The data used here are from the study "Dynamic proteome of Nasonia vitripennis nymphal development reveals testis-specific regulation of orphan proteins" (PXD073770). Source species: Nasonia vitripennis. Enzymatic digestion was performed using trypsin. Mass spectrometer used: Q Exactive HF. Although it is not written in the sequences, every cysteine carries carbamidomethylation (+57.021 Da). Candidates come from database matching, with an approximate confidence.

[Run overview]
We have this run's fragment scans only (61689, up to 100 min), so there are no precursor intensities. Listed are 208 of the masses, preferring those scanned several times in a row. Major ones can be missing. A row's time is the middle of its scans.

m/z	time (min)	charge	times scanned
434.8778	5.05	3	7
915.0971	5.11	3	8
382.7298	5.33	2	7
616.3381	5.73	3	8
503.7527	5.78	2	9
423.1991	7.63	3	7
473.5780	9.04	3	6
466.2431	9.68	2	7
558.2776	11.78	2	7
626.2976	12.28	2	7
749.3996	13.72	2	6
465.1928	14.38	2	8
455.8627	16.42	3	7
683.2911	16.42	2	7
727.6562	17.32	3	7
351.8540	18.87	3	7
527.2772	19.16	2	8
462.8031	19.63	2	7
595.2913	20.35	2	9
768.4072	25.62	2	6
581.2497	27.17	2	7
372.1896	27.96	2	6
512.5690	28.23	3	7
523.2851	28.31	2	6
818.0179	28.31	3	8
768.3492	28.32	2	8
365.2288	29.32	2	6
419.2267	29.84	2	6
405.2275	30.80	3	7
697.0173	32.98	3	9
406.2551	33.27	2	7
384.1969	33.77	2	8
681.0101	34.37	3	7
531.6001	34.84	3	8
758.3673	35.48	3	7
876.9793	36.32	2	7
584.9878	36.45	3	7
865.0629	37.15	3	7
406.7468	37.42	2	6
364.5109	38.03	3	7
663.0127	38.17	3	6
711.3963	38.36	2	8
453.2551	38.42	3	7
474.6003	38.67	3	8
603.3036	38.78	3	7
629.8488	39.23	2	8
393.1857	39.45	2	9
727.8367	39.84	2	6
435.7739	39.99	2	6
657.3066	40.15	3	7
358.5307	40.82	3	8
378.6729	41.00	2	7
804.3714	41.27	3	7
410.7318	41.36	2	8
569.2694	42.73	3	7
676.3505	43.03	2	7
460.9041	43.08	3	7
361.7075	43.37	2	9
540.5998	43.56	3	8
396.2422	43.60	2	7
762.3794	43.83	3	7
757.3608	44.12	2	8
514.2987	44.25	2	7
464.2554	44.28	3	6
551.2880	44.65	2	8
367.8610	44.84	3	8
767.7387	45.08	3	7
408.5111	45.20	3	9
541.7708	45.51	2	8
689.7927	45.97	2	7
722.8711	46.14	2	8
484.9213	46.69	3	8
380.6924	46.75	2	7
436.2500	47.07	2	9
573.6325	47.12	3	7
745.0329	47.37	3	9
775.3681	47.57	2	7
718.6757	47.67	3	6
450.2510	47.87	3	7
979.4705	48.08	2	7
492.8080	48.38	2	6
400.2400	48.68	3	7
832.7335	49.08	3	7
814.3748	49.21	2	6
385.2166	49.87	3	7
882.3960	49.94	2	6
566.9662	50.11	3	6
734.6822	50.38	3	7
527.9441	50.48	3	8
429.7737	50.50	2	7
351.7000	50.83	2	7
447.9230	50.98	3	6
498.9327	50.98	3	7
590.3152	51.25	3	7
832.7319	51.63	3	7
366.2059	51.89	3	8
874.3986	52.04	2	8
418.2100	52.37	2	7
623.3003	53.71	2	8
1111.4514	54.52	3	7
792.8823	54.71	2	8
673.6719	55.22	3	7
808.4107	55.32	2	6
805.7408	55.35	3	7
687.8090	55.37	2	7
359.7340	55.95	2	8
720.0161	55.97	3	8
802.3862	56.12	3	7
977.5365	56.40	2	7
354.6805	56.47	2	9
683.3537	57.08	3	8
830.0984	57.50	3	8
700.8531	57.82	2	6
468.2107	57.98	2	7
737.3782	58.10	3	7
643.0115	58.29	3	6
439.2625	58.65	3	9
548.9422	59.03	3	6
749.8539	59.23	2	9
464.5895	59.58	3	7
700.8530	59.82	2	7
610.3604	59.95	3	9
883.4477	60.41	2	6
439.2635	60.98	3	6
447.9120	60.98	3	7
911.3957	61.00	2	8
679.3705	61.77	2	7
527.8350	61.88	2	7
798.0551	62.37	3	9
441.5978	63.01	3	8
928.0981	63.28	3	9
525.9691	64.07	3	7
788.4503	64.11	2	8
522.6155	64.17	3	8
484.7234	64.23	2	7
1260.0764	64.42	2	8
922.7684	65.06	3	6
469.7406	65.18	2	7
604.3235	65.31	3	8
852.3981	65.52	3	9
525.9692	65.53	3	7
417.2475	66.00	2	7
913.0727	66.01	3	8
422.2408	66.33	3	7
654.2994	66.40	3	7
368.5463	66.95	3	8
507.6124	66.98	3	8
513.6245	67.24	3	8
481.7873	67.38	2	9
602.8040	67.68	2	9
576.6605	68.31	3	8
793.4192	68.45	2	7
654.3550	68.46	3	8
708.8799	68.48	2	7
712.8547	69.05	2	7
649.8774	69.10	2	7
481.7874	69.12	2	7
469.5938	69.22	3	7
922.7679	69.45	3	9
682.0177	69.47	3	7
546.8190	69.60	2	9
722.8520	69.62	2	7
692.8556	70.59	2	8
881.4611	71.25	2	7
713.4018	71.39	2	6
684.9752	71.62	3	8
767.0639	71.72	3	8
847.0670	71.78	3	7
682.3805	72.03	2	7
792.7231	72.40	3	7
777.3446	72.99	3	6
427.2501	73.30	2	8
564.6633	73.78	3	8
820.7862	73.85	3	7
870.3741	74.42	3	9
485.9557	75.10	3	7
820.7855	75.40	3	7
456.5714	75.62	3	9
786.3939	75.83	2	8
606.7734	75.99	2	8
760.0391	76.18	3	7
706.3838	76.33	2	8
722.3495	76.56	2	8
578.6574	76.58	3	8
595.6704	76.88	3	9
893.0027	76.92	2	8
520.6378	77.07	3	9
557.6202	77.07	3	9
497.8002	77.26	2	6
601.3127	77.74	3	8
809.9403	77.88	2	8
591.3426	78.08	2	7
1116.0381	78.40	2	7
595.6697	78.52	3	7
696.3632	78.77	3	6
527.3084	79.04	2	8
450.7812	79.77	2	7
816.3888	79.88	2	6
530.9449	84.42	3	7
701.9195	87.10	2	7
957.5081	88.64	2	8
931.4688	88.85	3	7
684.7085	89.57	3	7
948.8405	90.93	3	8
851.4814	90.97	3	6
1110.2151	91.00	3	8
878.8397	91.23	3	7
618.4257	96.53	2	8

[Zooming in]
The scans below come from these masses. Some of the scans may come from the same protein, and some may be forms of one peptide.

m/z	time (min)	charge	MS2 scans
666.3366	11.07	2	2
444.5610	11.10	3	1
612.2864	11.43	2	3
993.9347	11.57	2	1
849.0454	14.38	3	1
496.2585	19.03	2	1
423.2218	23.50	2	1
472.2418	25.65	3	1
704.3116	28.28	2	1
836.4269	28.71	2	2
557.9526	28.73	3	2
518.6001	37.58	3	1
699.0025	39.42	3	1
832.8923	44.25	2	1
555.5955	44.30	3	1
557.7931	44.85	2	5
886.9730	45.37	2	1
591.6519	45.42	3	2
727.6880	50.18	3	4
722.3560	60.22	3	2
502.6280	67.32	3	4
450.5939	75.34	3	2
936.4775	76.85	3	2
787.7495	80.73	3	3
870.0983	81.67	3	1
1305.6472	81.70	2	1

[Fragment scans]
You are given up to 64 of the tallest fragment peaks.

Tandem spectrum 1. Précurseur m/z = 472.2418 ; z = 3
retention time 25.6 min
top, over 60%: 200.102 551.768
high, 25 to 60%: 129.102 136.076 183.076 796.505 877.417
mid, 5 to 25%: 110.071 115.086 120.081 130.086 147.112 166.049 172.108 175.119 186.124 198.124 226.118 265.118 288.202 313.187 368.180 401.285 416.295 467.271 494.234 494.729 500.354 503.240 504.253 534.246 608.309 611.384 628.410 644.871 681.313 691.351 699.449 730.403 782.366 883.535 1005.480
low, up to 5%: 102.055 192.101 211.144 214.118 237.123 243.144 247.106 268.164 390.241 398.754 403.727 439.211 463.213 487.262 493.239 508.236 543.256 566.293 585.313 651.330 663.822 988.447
Call: AQLPQGECDKLR - very strong
Source protein: Heat shock 70 kDa protein cognate 5 (A0A7M7LL53)
Peak identities: 102.055: imm E, 172.108: a2, 175.119: y1, 183.076: b2-NH3, 198.124: int(PQ-CO), 200.102: b2, 211.144: int(LP), 226.118: int(PQ), 288.202: y2, 313.187: b3, 368.180: y9³⁺, 416.295: y3, 439.211: y7²⁺, 494.234: y8-H2O²⁺, 494.729: y8-NH3²⁺, 503.240: y8²⁺, 543.256: y9-NH3²⁺, 551.768: y9²⁺, 608.309: y10²⁺, 663.822: y11-NH3²⁺, 691.351: y5, 877.417: y7, 988.447: y8-NH3, 1005.480: y8
Further peaks fit a co-eluting peptide: KYNKSPAQVLIR, 3+, precursor 472.95. Ions: 401.285: y3, 500.354: y4, 628.410: y5, 699.449: y6, 796.505: y7, 883.535: y8

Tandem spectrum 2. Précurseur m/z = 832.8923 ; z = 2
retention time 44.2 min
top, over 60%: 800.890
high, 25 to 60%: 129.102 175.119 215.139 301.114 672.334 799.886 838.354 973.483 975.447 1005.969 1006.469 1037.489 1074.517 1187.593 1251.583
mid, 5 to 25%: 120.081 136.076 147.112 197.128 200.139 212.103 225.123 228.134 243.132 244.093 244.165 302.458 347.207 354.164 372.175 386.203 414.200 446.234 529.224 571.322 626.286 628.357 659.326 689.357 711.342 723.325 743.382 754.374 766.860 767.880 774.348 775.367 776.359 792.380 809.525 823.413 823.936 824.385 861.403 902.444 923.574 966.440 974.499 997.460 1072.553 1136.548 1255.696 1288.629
Call: DQGIDVAKDAMAM(ox)QR - weak / DQGIDVAKDAM(ox)AMQR - weak
Source protein: Heat shock 70 kDa protein cognate 5 (A0A7M7LL53)
Peak identities (best match): 175.119: y1, 244.093: b2, 301.114: b3, 386.203: a4, 414.200: b4, 529.224: b5, 626.286: y11²⁺, 659.326: y6-CH4SO, 711.342: y13²⁺, 723.325: y6, 766.860: y14-NH3²⁺, 775.367: y14²⁺, 800.890: parent-CH4SO²⁺, 824.385: parent-NH3²⁺, 838.354: y7, 902.444: y8-CH4SO, 966.440: y8, 973.483: y9-CH4SO, 1037.489: y9, 1072.553: y10-CH4SO, 1136.548: y10, 1251.583: y11
Further peaks fit a co-eluting peptide: VGAFTLVNGDKDEAAR, 2+, precursor 831.92. Ions: 228.134: b3, 446.234: y4, 689.357: y6, 861.403: y8, 975.447: y9, 1074.517: y10, 1187.593: y11

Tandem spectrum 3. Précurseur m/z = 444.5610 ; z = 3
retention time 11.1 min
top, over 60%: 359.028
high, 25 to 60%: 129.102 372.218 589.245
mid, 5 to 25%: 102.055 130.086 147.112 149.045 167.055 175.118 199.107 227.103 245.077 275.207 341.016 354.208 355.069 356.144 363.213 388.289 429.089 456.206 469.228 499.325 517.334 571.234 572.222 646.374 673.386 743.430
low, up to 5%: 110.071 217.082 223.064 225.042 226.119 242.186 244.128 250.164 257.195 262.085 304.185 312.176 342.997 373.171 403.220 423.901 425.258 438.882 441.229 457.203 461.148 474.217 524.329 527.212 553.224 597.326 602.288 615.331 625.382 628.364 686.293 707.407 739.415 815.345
Call: KDETDPEEIKK - very strong
Source protein: Heat shock 70 kDa protein cognate 5 (A0A7M7LL53)
Peak identities: 102.055: imm E, 129.102: y1-H2O, 130.086: y1-NH3, 147.112: y1, 217.082: int(TD), 226.119: b2-H2O, 227.103: b2-NH3, 242.186: int(IK), 244.128: b2, 245.077: int(DE), 250.164: y4-H2O²⁺, 257.195: y2-H2O, 275.207: y2, 356.144: b3-NH3, 363.213: y6-H2O²⁺, 372.218: y6²⁺, 373.171: b3, 388.289: y3, 438.882: parent-NH3³⁺, 456.206: b4-H2O, 461.148: int(DETD), 469.228: int(PEEI), 474.217: b4, 499.325: y4-H2O, 517.334: y4, 571.234: b5-H2O, 572.222: b5-NH3, 589.245: b5, 597.326: int(PEEIK), 602.288: y10²⁺, 628.364: y5-H2O, 646.374: y5, 686.293: b6, 743.430: y6, 815.345: b7

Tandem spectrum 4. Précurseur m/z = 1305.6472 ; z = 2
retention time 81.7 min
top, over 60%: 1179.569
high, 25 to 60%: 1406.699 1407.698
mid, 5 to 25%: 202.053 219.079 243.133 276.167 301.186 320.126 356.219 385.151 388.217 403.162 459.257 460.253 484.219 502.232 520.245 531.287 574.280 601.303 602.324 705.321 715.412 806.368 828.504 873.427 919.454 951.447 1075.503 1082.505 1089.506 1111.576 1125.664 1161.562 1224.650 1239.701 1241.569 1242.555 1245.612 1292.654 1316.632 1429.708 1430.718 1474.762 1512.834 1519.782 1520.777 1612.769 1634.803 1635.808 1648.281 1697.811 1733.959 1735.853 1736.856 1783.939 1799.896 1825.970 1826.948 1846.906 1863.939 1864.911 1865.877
Call: IELSSSQQTDINLPYLTMDASGPK with an M+2 precursor - very strong
Source protein: Heat shock 70 kDa protein cognate 5 (A0A7M7LL53)
Peak identities: 243.133: b2, 301.186: y3, 356.219: b3, 388.217: y4, 459.257: y5, 574.280: y6, 705.321: y7, 806.368: y8, 873.427: b8, 919.454: y9, 1082.505: y10, 1089.506: b10, 1161.562: y11-H2O, 1179.569: y11, 1292.654: y12, 1316.632: b12, 1406.699: y13, 1407.698: y13 isotope, 1429.708: b13, 1430.718: b13 isotope, 1519.782: y14, 1520.777: y14 isotope, 1634.803: y15, 1635.808: y15 isotope, 1735.853: y16, 1736.856: y16 isotope, 1846.906: y17-NH3

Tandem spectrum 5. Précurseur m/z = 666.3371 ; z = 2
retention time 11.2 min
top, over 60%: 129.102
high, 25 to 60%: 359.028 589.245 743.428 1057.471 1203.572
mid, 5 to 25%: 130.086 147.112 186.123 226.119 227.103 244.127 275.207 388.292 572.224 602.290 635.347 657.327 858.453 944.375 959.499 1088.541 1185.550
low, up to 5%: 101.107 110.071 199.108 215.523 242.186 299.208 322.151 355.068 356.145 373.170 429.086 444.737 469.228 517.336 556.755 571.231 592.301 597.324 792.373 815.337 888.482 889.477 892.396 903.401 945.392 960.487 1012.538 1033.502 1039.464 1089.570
The same neutral mass as scan 3, at another charge and at about the same time. The peaks in common include that scan's b5, b7, y1, y2, y3, y4, y6 and y10²⁺.
Call: KDETDPEEIKK - very strong
Source protein: Heat shock 70 kDa protein cognate 5 (A0A7M7LL53)
Peak identities: 101.107: a1, 129.102: y1-H2O, 130.086: y1-NH3, 147.112: y1, 226.119: b2-H2O, 227.103: b2-NH3, 242.186: int(IK), 244.127: b2, 275.207: y2, 356.145: b3-NH3, 373.170: b3, 388.292: y3, 469.228: int(PEEI), 517.336: y4, 571.231: b5-H2O, 572.224: b5-NH3, 589.245: b5, 597.324: int(PEEIK), 602.290: y10²⁺, 657.327: parent-H2O²⁺, 743.428: y6, 815.337: b7, 858.453: y7, 944.375: b8, 959.499: y8, 1039.464: b9-H2O, 1057.471: b9, 1088.541: y9, 1185.550: b10, 1203.572: y10

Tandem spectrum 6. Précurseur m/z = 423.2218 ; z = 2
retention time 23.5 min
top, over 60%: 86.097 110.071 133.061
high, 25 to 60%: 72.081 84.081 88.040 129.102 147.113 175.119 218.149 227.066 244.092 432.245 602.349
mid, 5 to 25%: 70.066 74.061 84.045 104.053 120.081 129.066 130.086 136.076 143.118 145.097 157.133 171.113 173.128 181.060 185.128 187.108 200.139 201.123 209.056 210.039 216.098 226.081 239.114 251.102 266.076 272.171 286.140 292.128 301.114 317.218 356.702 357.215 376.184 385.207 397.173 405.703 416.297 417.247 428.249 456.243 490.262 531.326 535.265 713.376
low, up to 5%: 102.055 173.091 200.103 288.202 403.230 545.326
Call: DQGIDVAK - very strong
Source protein: Heat shock 70 kDa protein cognate 5 (A0A7M7LL53)
Peak identities: 72.081: imm V, 84.045: imm Q-NH3, 84.081: imm K-NH3, 86.097: imm L/I, 88.040: a1, 129.102: y1-H2O, 130.086: y1-NH3, 143.118: int(GI-CO), 147.113: y1, 171.113: int(GI), 200.139: y2-H2O, 201.123: y2-NH3, 216.098: a2, 218.149: y2, 226.081: b2-H2O, 227.066: b2-NH3, 244.092: b2, 286.140: int(GID), 301.114: b3, 317.218: y3, 356.702: y7-H2O²⁺, 385.207: int(GIDV), 397.173: b4-NH3, 432.245: y4, 545.326: y5, 602.349: y6, 713.376: y7-NH3

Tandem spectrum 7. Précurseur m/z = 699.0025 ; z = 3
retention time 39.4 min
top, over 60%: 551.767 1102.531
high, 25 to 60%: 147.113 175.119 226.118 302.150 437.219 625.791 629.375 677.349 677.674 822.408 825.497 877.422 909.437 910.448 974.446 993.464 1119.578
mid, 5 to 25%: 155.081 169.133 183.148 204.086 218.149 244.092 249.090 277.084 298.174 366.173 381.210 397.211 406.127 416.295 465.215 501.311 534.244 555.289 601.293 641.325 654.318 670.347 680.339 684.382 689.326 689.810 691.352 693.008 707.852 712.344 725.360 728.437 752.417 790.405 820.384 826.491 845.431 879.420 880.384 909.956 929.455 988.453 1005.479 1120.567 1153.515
Relative to scan 1, the neutral mass is about 680.28 Da heavier. Recurring here: scan 1's y1, y3, y5, y7, y8 and y9²⁺. Moved by the same mass: scan 1's b2 to 880.384 (b7 here), b3 to 993.464 (b8 here).
Call: M(ox)EEFKAQLPQGECDKLR - very strong
Source protein: Heat shock 70 kDa protein cognate 5 (A0A7M7LL53)
Peak identities: 175.119: y1, 249.090: a2, 277.084: b2, 406.127: b3, 416.295: y3, 551.767: y9²⁺, 691.352: y5, 693.008: parent-H2O³⁺, 707.852: y12²⁺, 820.384: y6, 845.431: y14²⁺, 877.422: y7, 880.384: b7, 909.956: y15²⁺, 988.453: y8-NH3, 993.464: b8, 1005.479: y8, 1102.531: y9
Further peaks fit a co-eluting peptide: NVRDSM(ox)GPTPLSPATYTNR, 3+, precursor 698.34. Ions: 654.318: y5, 822.408: y7, 909.437: y8, 1119.578: y10

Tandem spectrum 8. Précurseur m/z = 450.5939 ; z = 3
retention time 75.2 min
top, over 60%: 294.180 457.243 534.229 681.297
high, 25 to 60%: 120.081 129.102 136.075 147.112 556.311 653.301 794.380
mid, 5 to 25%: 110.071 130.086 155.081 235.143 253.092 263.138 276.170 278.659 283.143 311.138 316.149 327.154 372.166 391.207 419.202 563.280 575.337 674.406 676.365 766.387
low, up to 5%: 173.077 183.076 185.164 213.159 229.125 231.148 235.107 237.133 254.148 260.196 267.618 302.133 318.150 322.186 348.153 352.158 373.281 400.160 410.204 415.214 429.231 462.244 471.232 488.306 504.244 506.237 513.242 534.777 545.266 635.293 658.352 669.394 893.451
Call: SKFEALVSDLIK - very strong
Source protein: Heat shock 70 kDa protein cognate 5 (A0A7M7LL53)
Peak identities: 120.081: imm F, 129.102: y1-H2O, 130.086: y1-NH3, 147.112: y1, 260.196: y2, 373.281: y3, 488.306: y4, 545.266: b5-H2O, 563.280: b5, 575.337: y5, 658.352: b6-H2O, 674.406: y6, 676.365: b6

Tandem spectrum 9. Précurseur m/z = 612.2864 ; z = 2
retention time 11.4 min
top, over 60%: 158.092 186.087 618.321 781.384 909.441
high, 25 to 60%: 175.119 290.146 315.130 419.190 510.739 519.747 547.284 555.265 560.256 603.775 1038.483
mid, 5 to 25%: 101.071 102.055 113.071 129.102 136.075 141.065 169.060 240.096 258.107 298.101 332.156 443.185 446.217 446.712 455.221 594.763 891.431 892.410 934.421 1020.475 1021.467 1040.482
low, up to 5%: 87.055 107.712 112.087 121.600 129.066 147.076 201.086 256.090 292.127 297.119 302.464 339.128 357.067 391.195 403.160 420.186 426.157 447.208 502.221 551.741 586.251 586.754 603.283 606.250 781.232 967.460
Call: NAEQYAKEDR - very strong
Source protein: Heat shock 70 kDa protein cognate 5 (A0A7M7LL53)
Peak identities: 87.055: a1, 101.071: imm Q, 102.055: imm E, 112.087: imm R-NH3, 136.075: imm Y, 158.092: a2, 169.060: b2-NH3, 175.119: y1, 186.087: b2, 201.086: int(AE), 240.096: int(EQ-H2O), 258.107: int(EQ), 290.146: y2, 292.127: int(QY), 297.119: b3-H2O, 298.101: b3-NH3, 315.130: b3, 391.195: y6²⁺, 419.190: y3, 426.157: b4-NH3, 443.185: b4, 446.217: y7-H2O²⁺, 446.712: y7-NH3²⁺, 455.221: y7²⁺, 510.739: y8-H2O²⁺, 519.747: y8²⁺, 547.284: y4, 555.265: y9²⁺, 603.283: parent-H2O²⁺, 603.775: parent-NH3²⁺, 606.250: b5, 618.321: y5, 781.384: y6, 891.431: y7-H2O, 892.410: y7-NH3, 909.441: y7, 934.421: b8, 1020.475: y8-H2O, 1021.467: y8-NH3, 1038.483: y8

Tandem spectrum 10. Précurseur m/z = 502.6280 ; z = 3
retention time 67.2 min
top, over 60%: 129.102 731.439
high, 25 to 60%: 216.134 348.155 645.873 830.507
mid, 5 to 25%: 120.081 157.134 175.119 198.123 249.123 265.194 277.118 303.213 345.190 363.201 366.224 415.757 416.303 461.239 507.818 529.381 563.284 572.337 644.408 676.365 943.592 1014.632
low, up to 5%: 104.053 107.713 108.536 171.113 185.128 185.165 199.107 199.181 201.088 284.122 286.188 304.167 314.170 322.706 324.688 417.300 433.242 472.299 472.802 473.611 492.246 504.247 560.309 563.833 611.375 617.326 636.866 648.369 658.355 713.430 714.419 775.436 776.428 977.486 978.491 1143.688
Against scan 8, the neutral mass is about 156.10 Da heavier. Shared peaks include scan 8's b5 and b6. Moved by the same mass: that scan's y1 to 303.213 (y2 here), y3 to 529.381 (y4 here), y4 to 644.408 (y5 here), y5 to 731.439 (y6 here), y6 to 830.507 (y7 here).
Call: SKFEALVSDLIKR - very strong
Source protein: Heat shock 70 kDa protein cognate 5 (A0A7M7LL53)
Peak identities: 120.081: imm F, 157.134: int(AL-CO), 175.119: y1, 185.128: int(AL), 198.123: b2-H2O, 199.107: b2-NH3, 201.088: int(EA), 216.134: b2, 249.123: int(FE-CO), 265.194: y4²⁺, 277.118: int(FE), 286.188: y2-NH3, 303.213: y2, 314.170: int(EAL), 322.706: y5²⁺, 345.190: b3-H2O, 348.155: int(FEA), 363.201: b3, 366.224: y6²⁺, 415.757: y7²⁺, 461.239: int(FEAL), 472.299: y8²⁺, 472.802: y8²⁺ isotope, 492.246: b4, 507.818: y9²⁺, 529.381: y4, 563.284: b5, 572.337: y10²⁺, 636.866: y11-H2O²⁺, 644.408: y5, 645.873: y11²⁺, 648.369: a6, 658.355: b6-H2O, 676.365: b6, 713.430: y6-H2O, 714.419: y6-NH3, 731.439: y6, 775.436: b7, 830.507: y7, 943.592: y8, 977.486: b9, 1014.632: y9

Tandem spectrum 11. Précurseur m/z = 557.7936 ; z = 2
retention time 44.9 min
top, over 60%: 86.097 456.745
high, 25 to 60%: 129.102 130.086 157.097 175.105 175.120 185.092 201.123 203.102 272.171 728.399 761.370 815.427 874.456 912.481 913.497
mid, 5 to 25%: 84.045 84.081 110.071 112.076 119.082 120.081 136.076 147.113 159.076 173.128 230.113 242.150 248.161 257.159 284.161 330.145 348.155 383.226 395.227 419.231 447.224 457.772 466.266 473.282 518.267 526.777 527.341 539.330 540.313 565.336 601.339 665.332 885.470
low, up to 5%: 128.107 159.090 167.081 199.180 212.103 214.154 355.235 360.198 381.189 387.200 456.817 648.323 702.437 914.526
Call: TTPSYVAFTK - very strong
Source protein: Heat shock 70 kDa protein cognate 5 (A0A7M7LL53)
Peak identities: 84.081: imm K-NH3, 120.081: imm F, 129.102: y1-H2O, 130.086: y1-NH3, 136.076: imm Y, 147.113: y1, 175.105: a2, 185.092: b2-H2O, 203.102: b2, 248.161: y2, 330.145: int(PSY-H2O), 348.155: int(PSY), 395.227: y3, 419.231: int(VAFT), 447.224: int(PSYV), 456.745: y8²⁺, 466.266: y4, 565.336: y5, 665.332: int(PSYVAF), 728.399: y6, 815.427: y7, 912.481: y8

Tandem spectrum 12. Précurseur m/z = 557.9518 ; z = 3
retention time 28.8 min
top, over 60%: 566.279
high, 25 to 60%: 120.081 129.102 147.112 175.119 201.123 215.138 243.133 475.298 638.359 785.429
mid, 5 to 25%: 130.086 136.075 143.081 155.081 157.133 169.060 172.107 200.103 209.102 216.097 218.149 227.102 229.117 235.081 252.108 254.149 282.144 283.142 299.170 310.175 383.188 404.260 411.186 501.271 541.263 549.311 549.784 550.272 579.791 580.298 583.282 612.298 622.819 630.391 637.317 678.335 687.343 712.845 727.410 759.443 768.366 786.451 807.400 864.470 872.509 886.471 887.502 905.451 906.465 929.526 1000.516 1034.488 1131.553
Call: QAVTNSANTFYATKR - very strong
Source protein: Heat shock 70 kDa protein cognate 5 (A0A7M7LL53)
Peak identities: 120.081: imm F, 136.075: imm Y, 172.107: a2, 175.119: y1, 200.103: b2, 282.144: b3-NH3, 299.170: b3, 383.188: b4-NH3, 404.260: y3, 475.298: y4, 579.791: y10²⁺, 583.282: b6-H2O, 638.359: y5, 678.335: y12-H2O²⁺, 687.343: y12²⁺, 768.366: b8-H2O, 785.429: y6, 886.471: y7, 1000.516: y8, 1034.488: b10

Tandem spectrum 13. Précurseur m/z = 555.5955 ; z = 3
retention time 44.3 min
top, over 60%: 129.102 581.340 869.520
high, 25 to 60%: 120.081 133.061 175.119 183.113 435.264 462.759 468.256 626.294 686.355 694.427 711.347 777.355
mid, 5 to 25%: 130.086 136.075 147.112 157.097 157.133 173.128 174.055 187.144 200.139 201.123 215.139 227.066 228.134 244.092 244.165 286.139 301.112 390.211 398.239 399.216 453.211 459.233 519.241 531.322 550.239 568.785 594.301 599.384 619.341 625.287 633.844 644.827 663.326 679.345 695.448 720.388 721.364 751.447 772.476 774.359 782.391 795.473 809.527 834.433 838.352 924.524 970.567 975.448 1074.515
Call: DQGIDVAKDAM(ox)AMQR - moderate / DQGIDVAKDAMAM(ox)QR - very weak
Source protein: Heat shock 70 kDa protein cognate 5 (A0A7M7LL53)
Peak identities (best match): 175.119: y1, 227.066: b2-NH3, 244.092: b2, 301.112: b3, 519.241: y9²⁺, 568.785: y10²⁺, 626.294: y11²⁺, 679.345: y13-CH4SO²⁺, 711.347: y13²⁺, 774.359: y7-CH4SO, 838.352: y7
Further peaks fit a co-eluting peptide: RVPDIITPNGLNVKK, 3+, precursor 555.33. Ions: 147.112: y1, 468.256: b4, 581.340: b5, 694.427: b6, 795.473: b7, 869.520: y8, 970.567: y9

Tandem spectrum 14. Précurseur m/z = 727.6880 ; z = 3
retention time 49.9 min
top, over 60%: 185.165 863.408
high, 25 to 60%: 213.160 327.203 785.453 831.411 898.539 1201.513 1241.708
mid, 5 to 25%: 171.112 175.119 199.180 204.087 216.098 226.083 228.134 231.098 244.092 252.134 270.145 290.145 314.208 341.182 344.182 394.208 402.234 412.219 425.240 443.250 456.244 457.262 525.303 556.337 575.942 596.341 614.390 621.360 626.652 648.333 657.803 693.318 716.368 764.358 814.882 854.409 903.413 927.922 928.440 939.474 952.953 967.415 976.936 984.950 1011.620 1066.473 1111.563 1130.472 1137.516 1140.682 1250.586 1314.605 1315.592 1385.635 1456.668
Call: VINEPTAAALAYGM(ox)DKTEDR - very strong
Source protein: Heat shock 70 kDa protein cognate 5 (A0A7M7LL53)
Peak identities: 175.119: y1, 185.165: a2, 213.160: b2, 216.098: int(NE-CO), 226.083: int(NE-H2O), 228.134: int(IN), 231.098: int(TE), 244.092: int(NE), 252.134: int(PTA-H2O), 270.145: int(PTA), 290.145: y2, 327.203: b3, 341.182: int(PTAA), 412.219: int(PTAAA), 456.244: b4, 525.303: int(PTAAAL), 648.333: y5, 657.803: y11²⁺, 693.318: y12²⁺, 764.358: y14²⁺, 814.882: y15²⁺, 831.411: b16²⁺, 854.409: y16-H2O²⁺, 863.408: y16²⁺, 903.413: y8-CH4SO, 927.922: y17²⁺, 952.953: y18-CH4SO²⁺, 967.415: y8, 984.950: y18²⁺, 1066.473: y9-CH4SO, 1130.472: y9, 1137.516: y10-CH4SO, 1201.513: y10, 1314.605: y11, 1385.635: y12, 1456.668: y13

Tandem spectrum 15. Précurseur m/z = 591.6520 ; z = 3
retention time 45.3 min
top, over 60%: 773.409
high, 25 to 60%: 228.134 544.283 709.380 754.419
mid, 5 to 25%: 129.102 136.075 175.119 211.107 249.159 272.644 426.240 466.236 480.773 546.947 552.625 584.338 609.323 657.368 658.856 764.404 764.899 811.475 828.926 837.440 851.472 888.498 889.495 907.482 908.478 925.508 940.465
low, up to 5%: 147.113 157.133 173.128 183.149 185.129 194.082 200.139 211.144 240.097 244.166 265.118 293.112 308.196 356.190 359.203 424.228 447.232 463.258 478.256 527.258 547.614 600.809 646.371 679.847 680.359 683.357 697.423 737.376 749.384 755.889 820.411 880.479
Call: VQQTVQEIFGRQPSR - very strong
Source protein: Heat shock 70 kDa protein cognate 5 (A0A7M7LL53)
Peak identities: 175.119: y1, 200.139: a2, 211.107: b2-NH3, 228.134: b2, 356.190: b3, 359.203: y3, 424.228: y7²⁺, 480.773: y8²⁺, 600.809: y10-NH3²⁺, 609.323: y10²⁺, 658.856: y11²⁺, 683.357: y6-NH3, 709.380: y12²⁺, 764.404: y13-H2O²⁺, 764.899: y13-NH3²⁺, 773.409: y13²⁺, 828.926: y14-NH3²⁺, 837.440: y14²⁺, 908.478: b8-H2O

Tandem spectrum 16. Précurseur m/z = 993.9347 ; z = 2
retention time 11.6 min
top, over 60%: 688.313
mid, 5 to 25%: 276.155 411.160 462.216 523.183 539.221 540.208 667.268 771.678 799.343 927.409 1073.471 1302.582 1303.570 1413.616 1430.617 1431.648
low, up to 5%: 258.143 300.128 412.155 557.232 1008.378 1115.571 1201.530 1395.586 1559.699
Call: EGNQQQTQEQQPEGEEK - strong
Source protein: Heat shock 70 kDa protein cognate 5 (A0A7M7LL53)
Peak identities: 258.143: y2-H2O, 276.155: y2, 300.128: int(GNQ), 411.160: b4-H2O, 462.216: y4, 539.221: b5-H2O, 540.208: b5-NH3, 557.232: b5, 667.268: b6-H2O, 688.313: y6, 799.343: y7-NH3, 927.409: y8-NH3, 1073.471: y9, 1201.530: y10, 1302.582: y11, 1413.616: y12-NH3, 1430.617: y12

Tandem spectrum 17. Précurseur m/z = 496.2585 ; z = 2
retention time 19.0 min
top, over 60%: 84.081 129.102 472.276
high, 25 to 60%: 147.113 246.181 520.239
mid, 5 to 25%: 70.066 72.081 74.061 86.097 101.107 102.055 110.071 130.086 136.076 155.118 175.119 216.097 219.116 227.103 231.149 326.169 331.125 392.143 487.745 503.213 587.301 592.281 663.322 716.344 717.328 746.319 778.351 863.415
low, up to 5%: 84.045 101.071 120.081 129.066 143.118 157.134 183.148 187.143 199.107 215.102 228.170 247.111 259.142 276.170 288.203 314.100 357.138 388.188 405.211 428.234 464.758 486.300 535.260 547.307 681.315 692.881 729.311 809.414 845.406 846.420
Call: KFEDPEVK - very strong
Source protein: Heat shock 70 kDa protein cognate 5 (A0A7M7LL53)
Peak identities: 70.066: imm P, 72.081: imm V, 84.045: imm E-H2O, 84.081: imm K-NH3, 101.107: a1, 102.055: imm E, 120.081: imm F, 129.102: y1-H2O, 130.086: y1-NH3, 147.113: y1, 228.170: y2-H2O, 246.181: y2, 259.142: b2-NH3, 276.170: b2, 326.169: int(PEV), 388.188: b3-NH3, 392.143: int(FED), 405.211: b3, 472.276: y4, 487.745: parent-NH3²⁺, 503.213: b4-NH3, 520.239: b4, 587.301: y5, 716.344: y6, 729.311: b6-NH3, 845.406: b7, 863.415: y7

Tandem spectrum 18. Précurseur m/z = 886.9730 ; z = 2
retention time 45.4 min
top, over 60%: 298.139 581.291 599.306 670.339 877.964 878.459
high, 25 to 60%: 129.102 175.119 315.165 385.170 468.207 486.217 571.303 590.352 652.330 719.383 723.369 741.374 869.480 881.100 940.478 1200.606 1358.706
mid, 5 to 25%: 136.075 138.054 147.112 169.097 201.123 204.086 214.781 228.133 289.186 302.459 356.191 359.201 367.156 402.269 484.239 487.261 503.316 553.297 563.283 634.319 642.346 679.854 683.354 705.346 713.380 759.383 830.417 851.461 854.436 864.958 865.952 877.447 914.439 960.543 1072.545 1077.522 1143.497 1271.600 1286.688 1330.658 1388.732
The same neutral mass as scan 15, at another charge and at about the same time. The peaks in common include scan 15's b2, b3, y1 and y3.
Call: VQQTVQEIFGRQPSR - strong
Source protein: Heat shock 70 kDa protein cognate 5 (A0A7M7LL53)
Peak identities: 175.119: y1, 228.133: b2, 356.191: b3, 359.201: y3, 487.261: y4, 683.354: y6-NH3, 830.417: y7-NH3, 877.964: parent-H2O²⁺, 878.459: parent-NH3²⁺, 960.543: y8, 1072.545: y9-NH3, 1200.606: y10-NH3, 1286.688: b11

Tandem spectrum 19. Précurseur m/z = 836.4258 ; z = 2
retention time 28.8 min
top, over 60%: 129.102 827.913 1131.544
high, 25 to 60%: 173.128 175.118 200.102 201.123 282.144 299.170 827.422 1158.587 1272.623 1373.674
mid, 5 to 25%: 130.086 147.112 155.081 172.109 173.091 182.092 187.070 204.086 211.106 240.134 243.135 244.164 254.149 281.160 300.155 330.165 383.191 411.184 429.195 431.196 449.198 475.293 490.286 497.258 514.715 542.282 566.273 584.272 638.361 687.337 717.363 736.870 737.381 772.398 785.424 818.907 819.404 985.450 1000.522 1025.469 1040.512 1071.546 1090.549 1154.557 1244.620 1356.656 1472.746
The same neutral mass as scan 12, at another charge and at about the same time. The peaks in common include scan 12's b2, b3, y1, y4, y5, y6, y8 and y12²⁺.
Call: QAVTNSANTFYATKR - very strong
Source protein: Heat shock 70 kDa protein cognate 5 (A0A7M7LL53)
Peak identities: 155.081: int(AT-H2O), 172.109: a2, 173.091: int(AT), 173.128: int(VT-CO), 175.118: y1, 182.092: b2-H2O, 200.102: b2, 201.123: int(VT), 281.160: b3-H2O, 282.144: b3-NH3, 299.170: b3, 383.191: b4-NH3, 475.293: y4, 584.272: b6-NH3, 638.361: y5, 687.337: y12²⁺, 736.870: y13²⁺, 772.398: y14²⁺, 785.424: y6, 827.422: parent-H2O²⁺, 827.913: parent-NH3²⁺, 1000.522: y8, 1071.546: y9, 1158.587: y10, 1272.623: y11, 1356.656: y12-NH3, 1373.674: y12, 1472.746: y13

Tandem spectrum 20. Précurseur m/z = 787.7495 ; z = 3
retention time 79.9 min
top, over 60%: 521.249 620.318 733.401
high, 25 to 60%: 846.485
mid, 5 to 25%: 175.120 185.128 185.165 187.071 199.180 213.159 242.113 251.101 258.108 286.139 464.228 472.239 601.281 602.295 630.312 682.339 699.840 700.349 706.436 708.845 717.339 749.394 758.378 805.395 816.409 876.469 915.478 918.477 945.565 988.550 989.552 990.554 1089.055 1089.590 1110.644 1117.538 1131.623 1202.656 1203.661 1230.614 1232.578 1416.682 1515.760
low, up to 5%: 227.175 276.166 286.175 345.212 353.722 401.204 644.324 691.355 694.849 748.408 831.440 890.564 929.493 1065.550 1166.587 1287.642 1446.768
Call: ALTDAEVSKSDIGEVLLVGGMTR - very strong
Source protein: Heat shock 70 kDa protein cognate 5 (A0A7M7LL53)
Peak identities: 175.120: y1, 185.128: b2, 185.165: int(VL-CO), 187.071: int(DA), 199.180: int(LL-CO), 213.159: int(VL), 227.175: int(LL), 276.166: y2, 286.139: int(DIG), 286.175: b3, 401.204: b4, 464.228: y4, 472.239: b5, 521.249: y5, 601.281: b6, 620.318: y6, 644.324: b13²⁺, 682.339: b7-H2O, 699.840: b14-H2O²⁺, 700.349: b7, 708.845: b14²⁺, 733.401: y7, 758.378: b15²⁺, 831.440: y16²⁺, 846.485: y8, 915.478: b9, 1089.055: y21²⁺, 1117.538: b11, 1131.623: y11, 1230.614: b12, 1287.642: b13, 1416.682: b14, 1446.768: y14, 1515.760: b15

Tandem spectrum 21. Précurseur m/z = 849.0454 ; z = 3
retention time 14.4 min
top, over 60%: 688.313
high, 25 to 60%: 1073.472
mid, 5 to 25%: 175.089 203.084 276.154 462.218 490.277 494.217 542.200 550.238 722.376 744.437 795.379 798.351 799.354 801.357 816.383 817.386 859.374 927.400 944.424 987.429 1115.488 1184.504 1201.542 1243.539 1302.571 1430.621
Compared with scan 16, the neutral mass is about 558.26 Da heavier. Recurring here: that scan's y2, y4, y9, y10, y11 and y12. Moved by the same mass: that scan's b5 to 1115.488 (b10 here).
Call: MAAEREGNQQQTQEQQPEGEEK - very strong
Source protein: Heat shock 70 kDa protein cognate 5 (A0A7M7LL53)
Peak identities: 175.089: a2, 203.084: b2, 276.154: y2, 462.218: y4, 494.217: b9²⁺, 688.313: b6, 798.351: y7-H2O, 799.354: y7-NH3, 801.357: b14²⁺, 816.383: y7, 859.374: b8, 927.400: y8-NH3, 944.424: y8, 987.429: b9, 1073.472: y9, 1115.488: b10, 1184.504: y10-NH3, 1201.542: y10, 1243.539: b11, 1302.571: y11, 1430.621: y12

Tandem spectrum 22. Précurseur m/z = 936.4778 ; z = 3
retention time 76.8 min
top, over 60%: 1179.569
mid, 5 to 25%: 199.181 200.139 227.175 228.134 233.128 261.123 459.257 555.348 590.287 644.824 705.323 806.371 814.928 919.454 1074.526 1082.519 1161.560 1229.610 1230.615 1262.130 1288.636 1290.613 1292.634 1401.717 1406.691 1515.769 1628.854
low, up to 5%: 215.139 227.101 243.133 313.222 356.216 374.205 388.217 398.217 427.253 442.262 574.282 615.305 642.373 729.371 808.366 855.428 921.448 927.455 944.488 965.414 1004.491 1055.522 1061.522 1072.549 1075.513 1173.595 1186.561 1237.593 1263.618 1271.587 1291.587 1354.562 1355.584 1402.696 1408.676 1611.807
Call: AKIELSSSQQTDINLPYLTMDASGPK - very strong
Source protein: Heat shock 70 kDa protein cognate 5 (A0A7M7LL53)
Peak identities: 200.139: b2, 215.139: int(LT), 228.134: int(IN), 233.128: int(PY-CO), 243.133: int(IE), 261.123: int(PY), 313.222: b3, 356.216: int(IEL), 374.205: int(LPY), 388.217: y4, 442.262: b4, 459.257: y5, 555.348: b5, 574.282: y6, 590.287: y11²⁺, 642.373: b6, 644.824: b12²⁺, 705.323: y7, 806.371: y8, 814.928: b15²⁺, 919.454: y9, 944.488: b9, 1055.522: b10-NH3, 1072.549: b10, 1074.526: y20-H2O²⁺, 1082.519: y10, 1161.560: y11-H2O, 1173.595: b11, 1179.569: y11, 1271.587: b12-NH3, 1288.636: b12, 1292.634: y12, 1401.717: b13, 1406.691: y13, 1515.769: b14, 1611.807: b15-NH3, 1628.854: b15

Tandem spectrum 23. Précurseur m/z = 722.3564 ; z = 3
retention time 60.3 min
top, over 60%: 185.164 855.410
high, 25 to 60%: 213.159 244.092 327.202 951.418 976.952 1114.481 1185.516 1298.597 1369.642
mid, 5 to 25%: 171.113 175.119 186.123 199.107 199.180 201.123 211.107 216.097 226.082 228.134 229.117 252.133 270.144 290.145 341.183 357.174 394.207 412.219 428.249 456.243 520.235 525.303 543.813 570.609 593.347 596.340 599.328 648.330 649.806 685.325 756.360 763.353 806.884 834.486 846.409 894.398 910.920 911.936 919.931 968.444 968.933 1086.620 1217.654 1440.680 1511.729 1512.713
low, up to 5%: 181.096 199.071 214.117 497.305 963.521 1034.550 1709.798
Compared with scan 14, this peptide measures about 15.99 Da lighter. Recurring here: scan 14's b2, b3, b4, y1, y2 and y5. Moved by the same mass, divided by the ion's charge: that scan's y8 to 951.418, y9 to 1114.481, y10 to 1185.516, y11 to 1298.597, y11²⁺ to 649.806.
Call: VINEPTAAALAYGMDKTEDR - very strong
Source protein: Heat shock 70 kDa protein cognate 5 (A0A7M7LL53)
Peak identities: 171.113: int(PT-CO), 175.119: y1, 181.096: int(PT-H2O), 185.164: a2, 199.107: int(PT), 213.159: b2, 214.117: int(AAA), 216.097: int(NE-CO), 226.082: int(NE-H2O), 228.134: int(IN), 244.092: int(NE), 252.133: int(PTA-H2O), 270.144: int(PTA), 290.145: y2, 327.202: b3, 341.183: int(PTAA), 357.174: int(INE), 412.219: int(PTAAA), 428.249: a4, 456.243: b4, 520.235: y4, 525.303: int(PTAAAL), 648.330: y5, 649.806: y11²⁺, 685.325: y12²⁺, 756.360: y14²⁺, 763.353: y6, 806.884: y15²⁺, 846.409: y16-H2O²⁺, 855.410: y16²⁺, 894.398: y7, 910.920: y17-H2O²⁺, 919.931: y17²⁺, 951.418: y8, 963.521: b10-NH3, 968.444: y18-NH3²⁺, 976.952: y18²⁺, 1034.550: b11-NH3, 1114.481: y9, 1185.516: y10, 1298.597: y11, 1369.642: y12, 1440.680: y13, 1709.798: y16

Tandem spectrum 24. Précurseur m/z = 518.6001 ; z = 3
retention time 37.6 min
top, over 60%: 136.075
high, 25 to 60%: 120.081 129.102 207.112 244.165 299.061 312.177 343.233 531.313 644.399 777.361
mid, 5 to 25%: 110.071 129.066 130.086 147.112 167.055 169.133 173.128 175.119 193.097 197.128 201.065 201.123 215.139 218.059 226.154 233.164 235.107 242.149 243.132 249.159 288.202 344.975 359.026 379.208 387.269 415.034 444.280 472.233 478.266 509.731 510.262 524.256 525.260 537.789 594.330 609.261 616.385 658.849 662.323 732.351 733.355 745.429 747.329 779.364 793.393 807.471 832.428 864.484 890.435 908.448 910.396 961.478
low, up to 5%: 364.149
Call: MKETAEGYLSTPVK - very strong
Source protein: Heat shock 70 kDa protein cognate 5 (A0A7M7LL53)
Peak identities: 129.102: y1-H2O, 130.086: y1-NH3, 136.075: imm Y, 147.112: y1, 343.233: y3, 444.280: y4, 531.313: y5, 644.399: y6, 747.329: b7, 864.484: y8, 910.396: b8

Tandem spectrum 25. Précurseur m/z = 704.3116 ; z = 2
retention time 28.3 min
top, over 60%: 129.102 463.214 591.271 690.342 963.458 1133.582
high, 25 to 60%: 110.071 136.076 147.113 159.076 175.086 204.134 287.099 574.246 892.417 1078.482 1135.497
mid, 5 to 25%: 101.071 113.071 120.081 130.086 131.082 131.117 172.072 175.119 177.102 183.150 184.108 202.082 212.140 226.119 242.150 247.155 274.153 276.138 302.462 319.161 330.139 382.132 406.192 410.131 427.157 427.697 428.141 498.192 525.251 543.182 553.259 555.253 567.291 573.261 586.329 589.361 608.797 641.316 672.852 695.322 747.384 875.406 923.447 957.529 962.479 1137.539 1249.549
Call: ASNGDAW(ox)VQGSDGK - strong
Source protein: Heat shock 70 kDa protein cognate 5 (A0A7M7LL53)
Peak identities: 101.071: imm Q, 129.102: y1-H2O, 130.086: y1-NH3, 131.082: a2, 147.113: y1, 159.076: b2, 172.072: int(NG), 202.082: int(SN), 204.134: y2, 287.099: int(NGD), 319.161: y3, 330.139: b4, 406.192: y4, 427.157: b5-H2O, 428.141: b5-NH3, 463.214: y5, 498.192: b6-H2O, 573.261: y6-H2O, 574.246: y6-NH3, 591.271: y6, 690.342: y7, 892.417: y8, 963.458: y9, 1078.482: y10, 1135.497: y11, 1249.549: y12

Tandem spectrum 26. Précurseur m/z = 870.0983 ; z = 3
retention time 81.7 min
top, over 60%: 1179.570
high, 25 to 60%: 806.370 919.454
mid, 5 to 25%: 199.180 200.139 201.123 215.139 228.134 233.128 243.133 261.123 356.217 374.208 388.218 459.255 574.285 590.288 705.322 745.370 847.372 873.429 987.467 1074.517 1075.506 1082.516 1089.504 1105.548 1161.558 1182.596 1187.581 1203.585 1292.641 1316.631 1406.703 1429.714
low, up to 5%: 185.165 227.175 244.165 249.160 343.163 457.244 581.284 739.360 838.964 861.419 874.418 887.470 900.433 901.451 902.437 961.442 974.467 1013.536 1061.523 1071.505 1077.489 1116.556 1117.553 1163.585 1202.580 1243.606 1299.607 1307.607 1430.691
Against scan 22, the neutral mass is about 199.14 Da lighter. Recurring here: that scan's y7, y8, y9, y10, y11, y11²⁺, y12 and y13. Moved by the same mass: that scan's b5 to 356.217 (b3 here), b10 to 873.429 (b8 here), b12 to 1089.504 (b10 here), b13 to 1202.580 (b11 here), b14 to 1316.631 (b12 here).
Call: IELSSSQQTDINLPYLTMDASGPK - very strong
Source protein: Heat shock 70 kDa protein cognate 5 (A0A7M7LL53)
Peak identities: 200.139: int(IN-CO), 201.123: int(LS), 215.139: a2, 228.134: int(IN), 233.128: int(PY-CO), 243.133: b2, 244.165: y2, 261.123: int(PY), 343.163: int(DIN), 356.217: b3, 374.208: int(LPY), 388.218: y4, 459.255: y5, 574.285: y6, 581.284: y11-H2O²⁺, 590.288: y11²⁺, 705.322: y7, 745.370: b7, 806.370: y8, 873.429: b8, 901.451: y9-H2O, 919.454: y9, 1074.517: y20-H2O²⁺, 1082.516: y10, 1089.504: b10, 1161.558: y11-H2O, 1179.570: y11, 1202.580: b11, 1203.585: b11 isotope, 1292.641: y12, 1299.607: b12-NH3, 1316.631: b12, 1406.703: y13, 1429.714: b13

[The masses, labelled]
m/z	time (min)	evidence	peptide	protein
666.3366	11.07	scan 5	KDETDPEEIKK	Heat shock 70 kDa protein cognate 5 (A0A7M7LL53)
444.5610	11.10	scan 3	KDETDPEEIKK	Heat shock 70 kDa protein cognate 5 (A0A7M7LL53)
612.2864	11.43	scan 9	NAEQYAKEDR	Heat shock 70 kDa protein cognate 5 (A0A7M7LL53)
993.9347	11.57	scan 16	EGNQQQTQEQQPEGEEK	Heat shock 70 kDa protein cognate 5 (A0A7M7LL53)
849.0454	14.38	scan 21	MAAEREGNQQQTQEQQPEGEEK	Heat shock 70 kDa protein cognate 5 (A0A7M7LL53)
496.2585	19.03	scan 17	KFEDPEVK	Heat shock 70 kDa protein cognate 5 (A0A7M7LL53)
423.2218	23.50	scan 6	DQGIDVAK	Heat shock 70 kDa protein cognate 5 (A0A7M7LL53)
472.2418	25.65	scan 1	AQLPQGECDKLR	Heat shock 70 kDa protein cognate 5 (A0A7M7LL53)
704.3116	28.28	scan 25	ASNGDAW(ox)VQGSDGK	Heat shock 70 kDa protein cognate 5 (A0A7M7LL53)
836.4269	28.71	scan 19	QAVTNSANTFYATKR	Heat shock 70 kDa protein cognate 5 (A0A7M7LL53)
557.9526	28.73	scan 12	QAVTNSANTFYATKR	Heat shock 70 kDa protein cognate 5 (A0A7M7LL53)
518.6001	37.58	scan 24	MKETAEGYLSTPVK	Heat shock 70 kDa protein cognate 5 (A0A7M7LL53)
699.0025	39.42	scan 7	M(ox)EEFKAQLPQGECDKLR	Heat shock 70 kDa protein cognate 5 (A0A7M7LL53)
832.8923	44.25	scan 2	DQGIDVAKDAMAM(ox)QR (site uncertain)	Heat shock 70 kDa protein cognate 5 (A0A7M7LL53)
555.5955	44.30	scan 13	DQGIDVAKDAM(ox)AMQR (site uncertain)	Heat shock 70 kDa protein cognate 5 (A0A7M7LL53)
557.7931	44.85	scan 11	TTPSYVAFTK	Heat shock 70 kDa protein cognate 5 (A0A7M7LL53)
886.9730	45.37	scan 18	VQQTVQEIFGRQPSR	Heat shock 70 kDa protein cognate 5 (A0A7M7LL53)
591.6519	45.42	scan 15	VQQTVQEIFGRQPSR	Heat shock 70 kDa protein cognate 5 (A0A7M7LL53)
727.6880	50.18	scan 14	VINEPTAAALAYGM(ox)DKTEDR	Heat shock 70 kDa protein cognate 5 (A0A7M7LL53)
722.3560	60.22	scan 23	VINEPTAAALAYGMDKTEDR	Heat shock 70 kDa protein cognate 5 (A0A7M7LL53)
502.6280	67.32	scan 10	SKFEALVSDLIKR	Heat shock 70 kDa protein cognate 5 (A0A7M7LL53)
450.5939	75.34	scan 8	SKFEALVSDLIK	Heat shock 70 kDa protein cognate 5 (A0A7M7LL53)
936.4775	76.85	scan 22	AKIELSSSQQTDINLPYLTMDASGPK	Heat shock 70 kDa protein cognate 5 (A0A7M7LL53)
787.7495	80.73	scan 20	ALTDAEVSKSDIGEVLLVGGMTR	Heat shock 70 kDa protein cognate 5 (A0A7M7LL53)
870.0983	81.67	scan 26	IELSSSQQTDINLPYLTMDASGPK	Heat shock 70 kDa protein cognate 5 (A0A7M7LL53)
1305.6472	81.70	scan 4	IELSSSQQTDINLPYLTMDASGPK with an M+2 precursor	Heat shock 70 kDa protein cognate 5 (A0A7M7LL53)

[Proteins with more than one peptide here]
- Scans 1, 2, 3, 4, 5, 6, 7, 8, 9, 10, 11, 12, 13, 14, 15, 16, 17, 18, 19, 20, 21, 22, 23, 24, 25 and 26: 20 peptides of Heat shock 70 kDa protein cognate 5 (A0A7M7LL53). These scans cover residues 90-99, 112-126, 131-138, 151-164, 179-192, 224-243, 298-312, 320-345, 354-366, 374-396, 400-414, 569-578, 601-617, 630-640 and 660-681 of its 687 residues.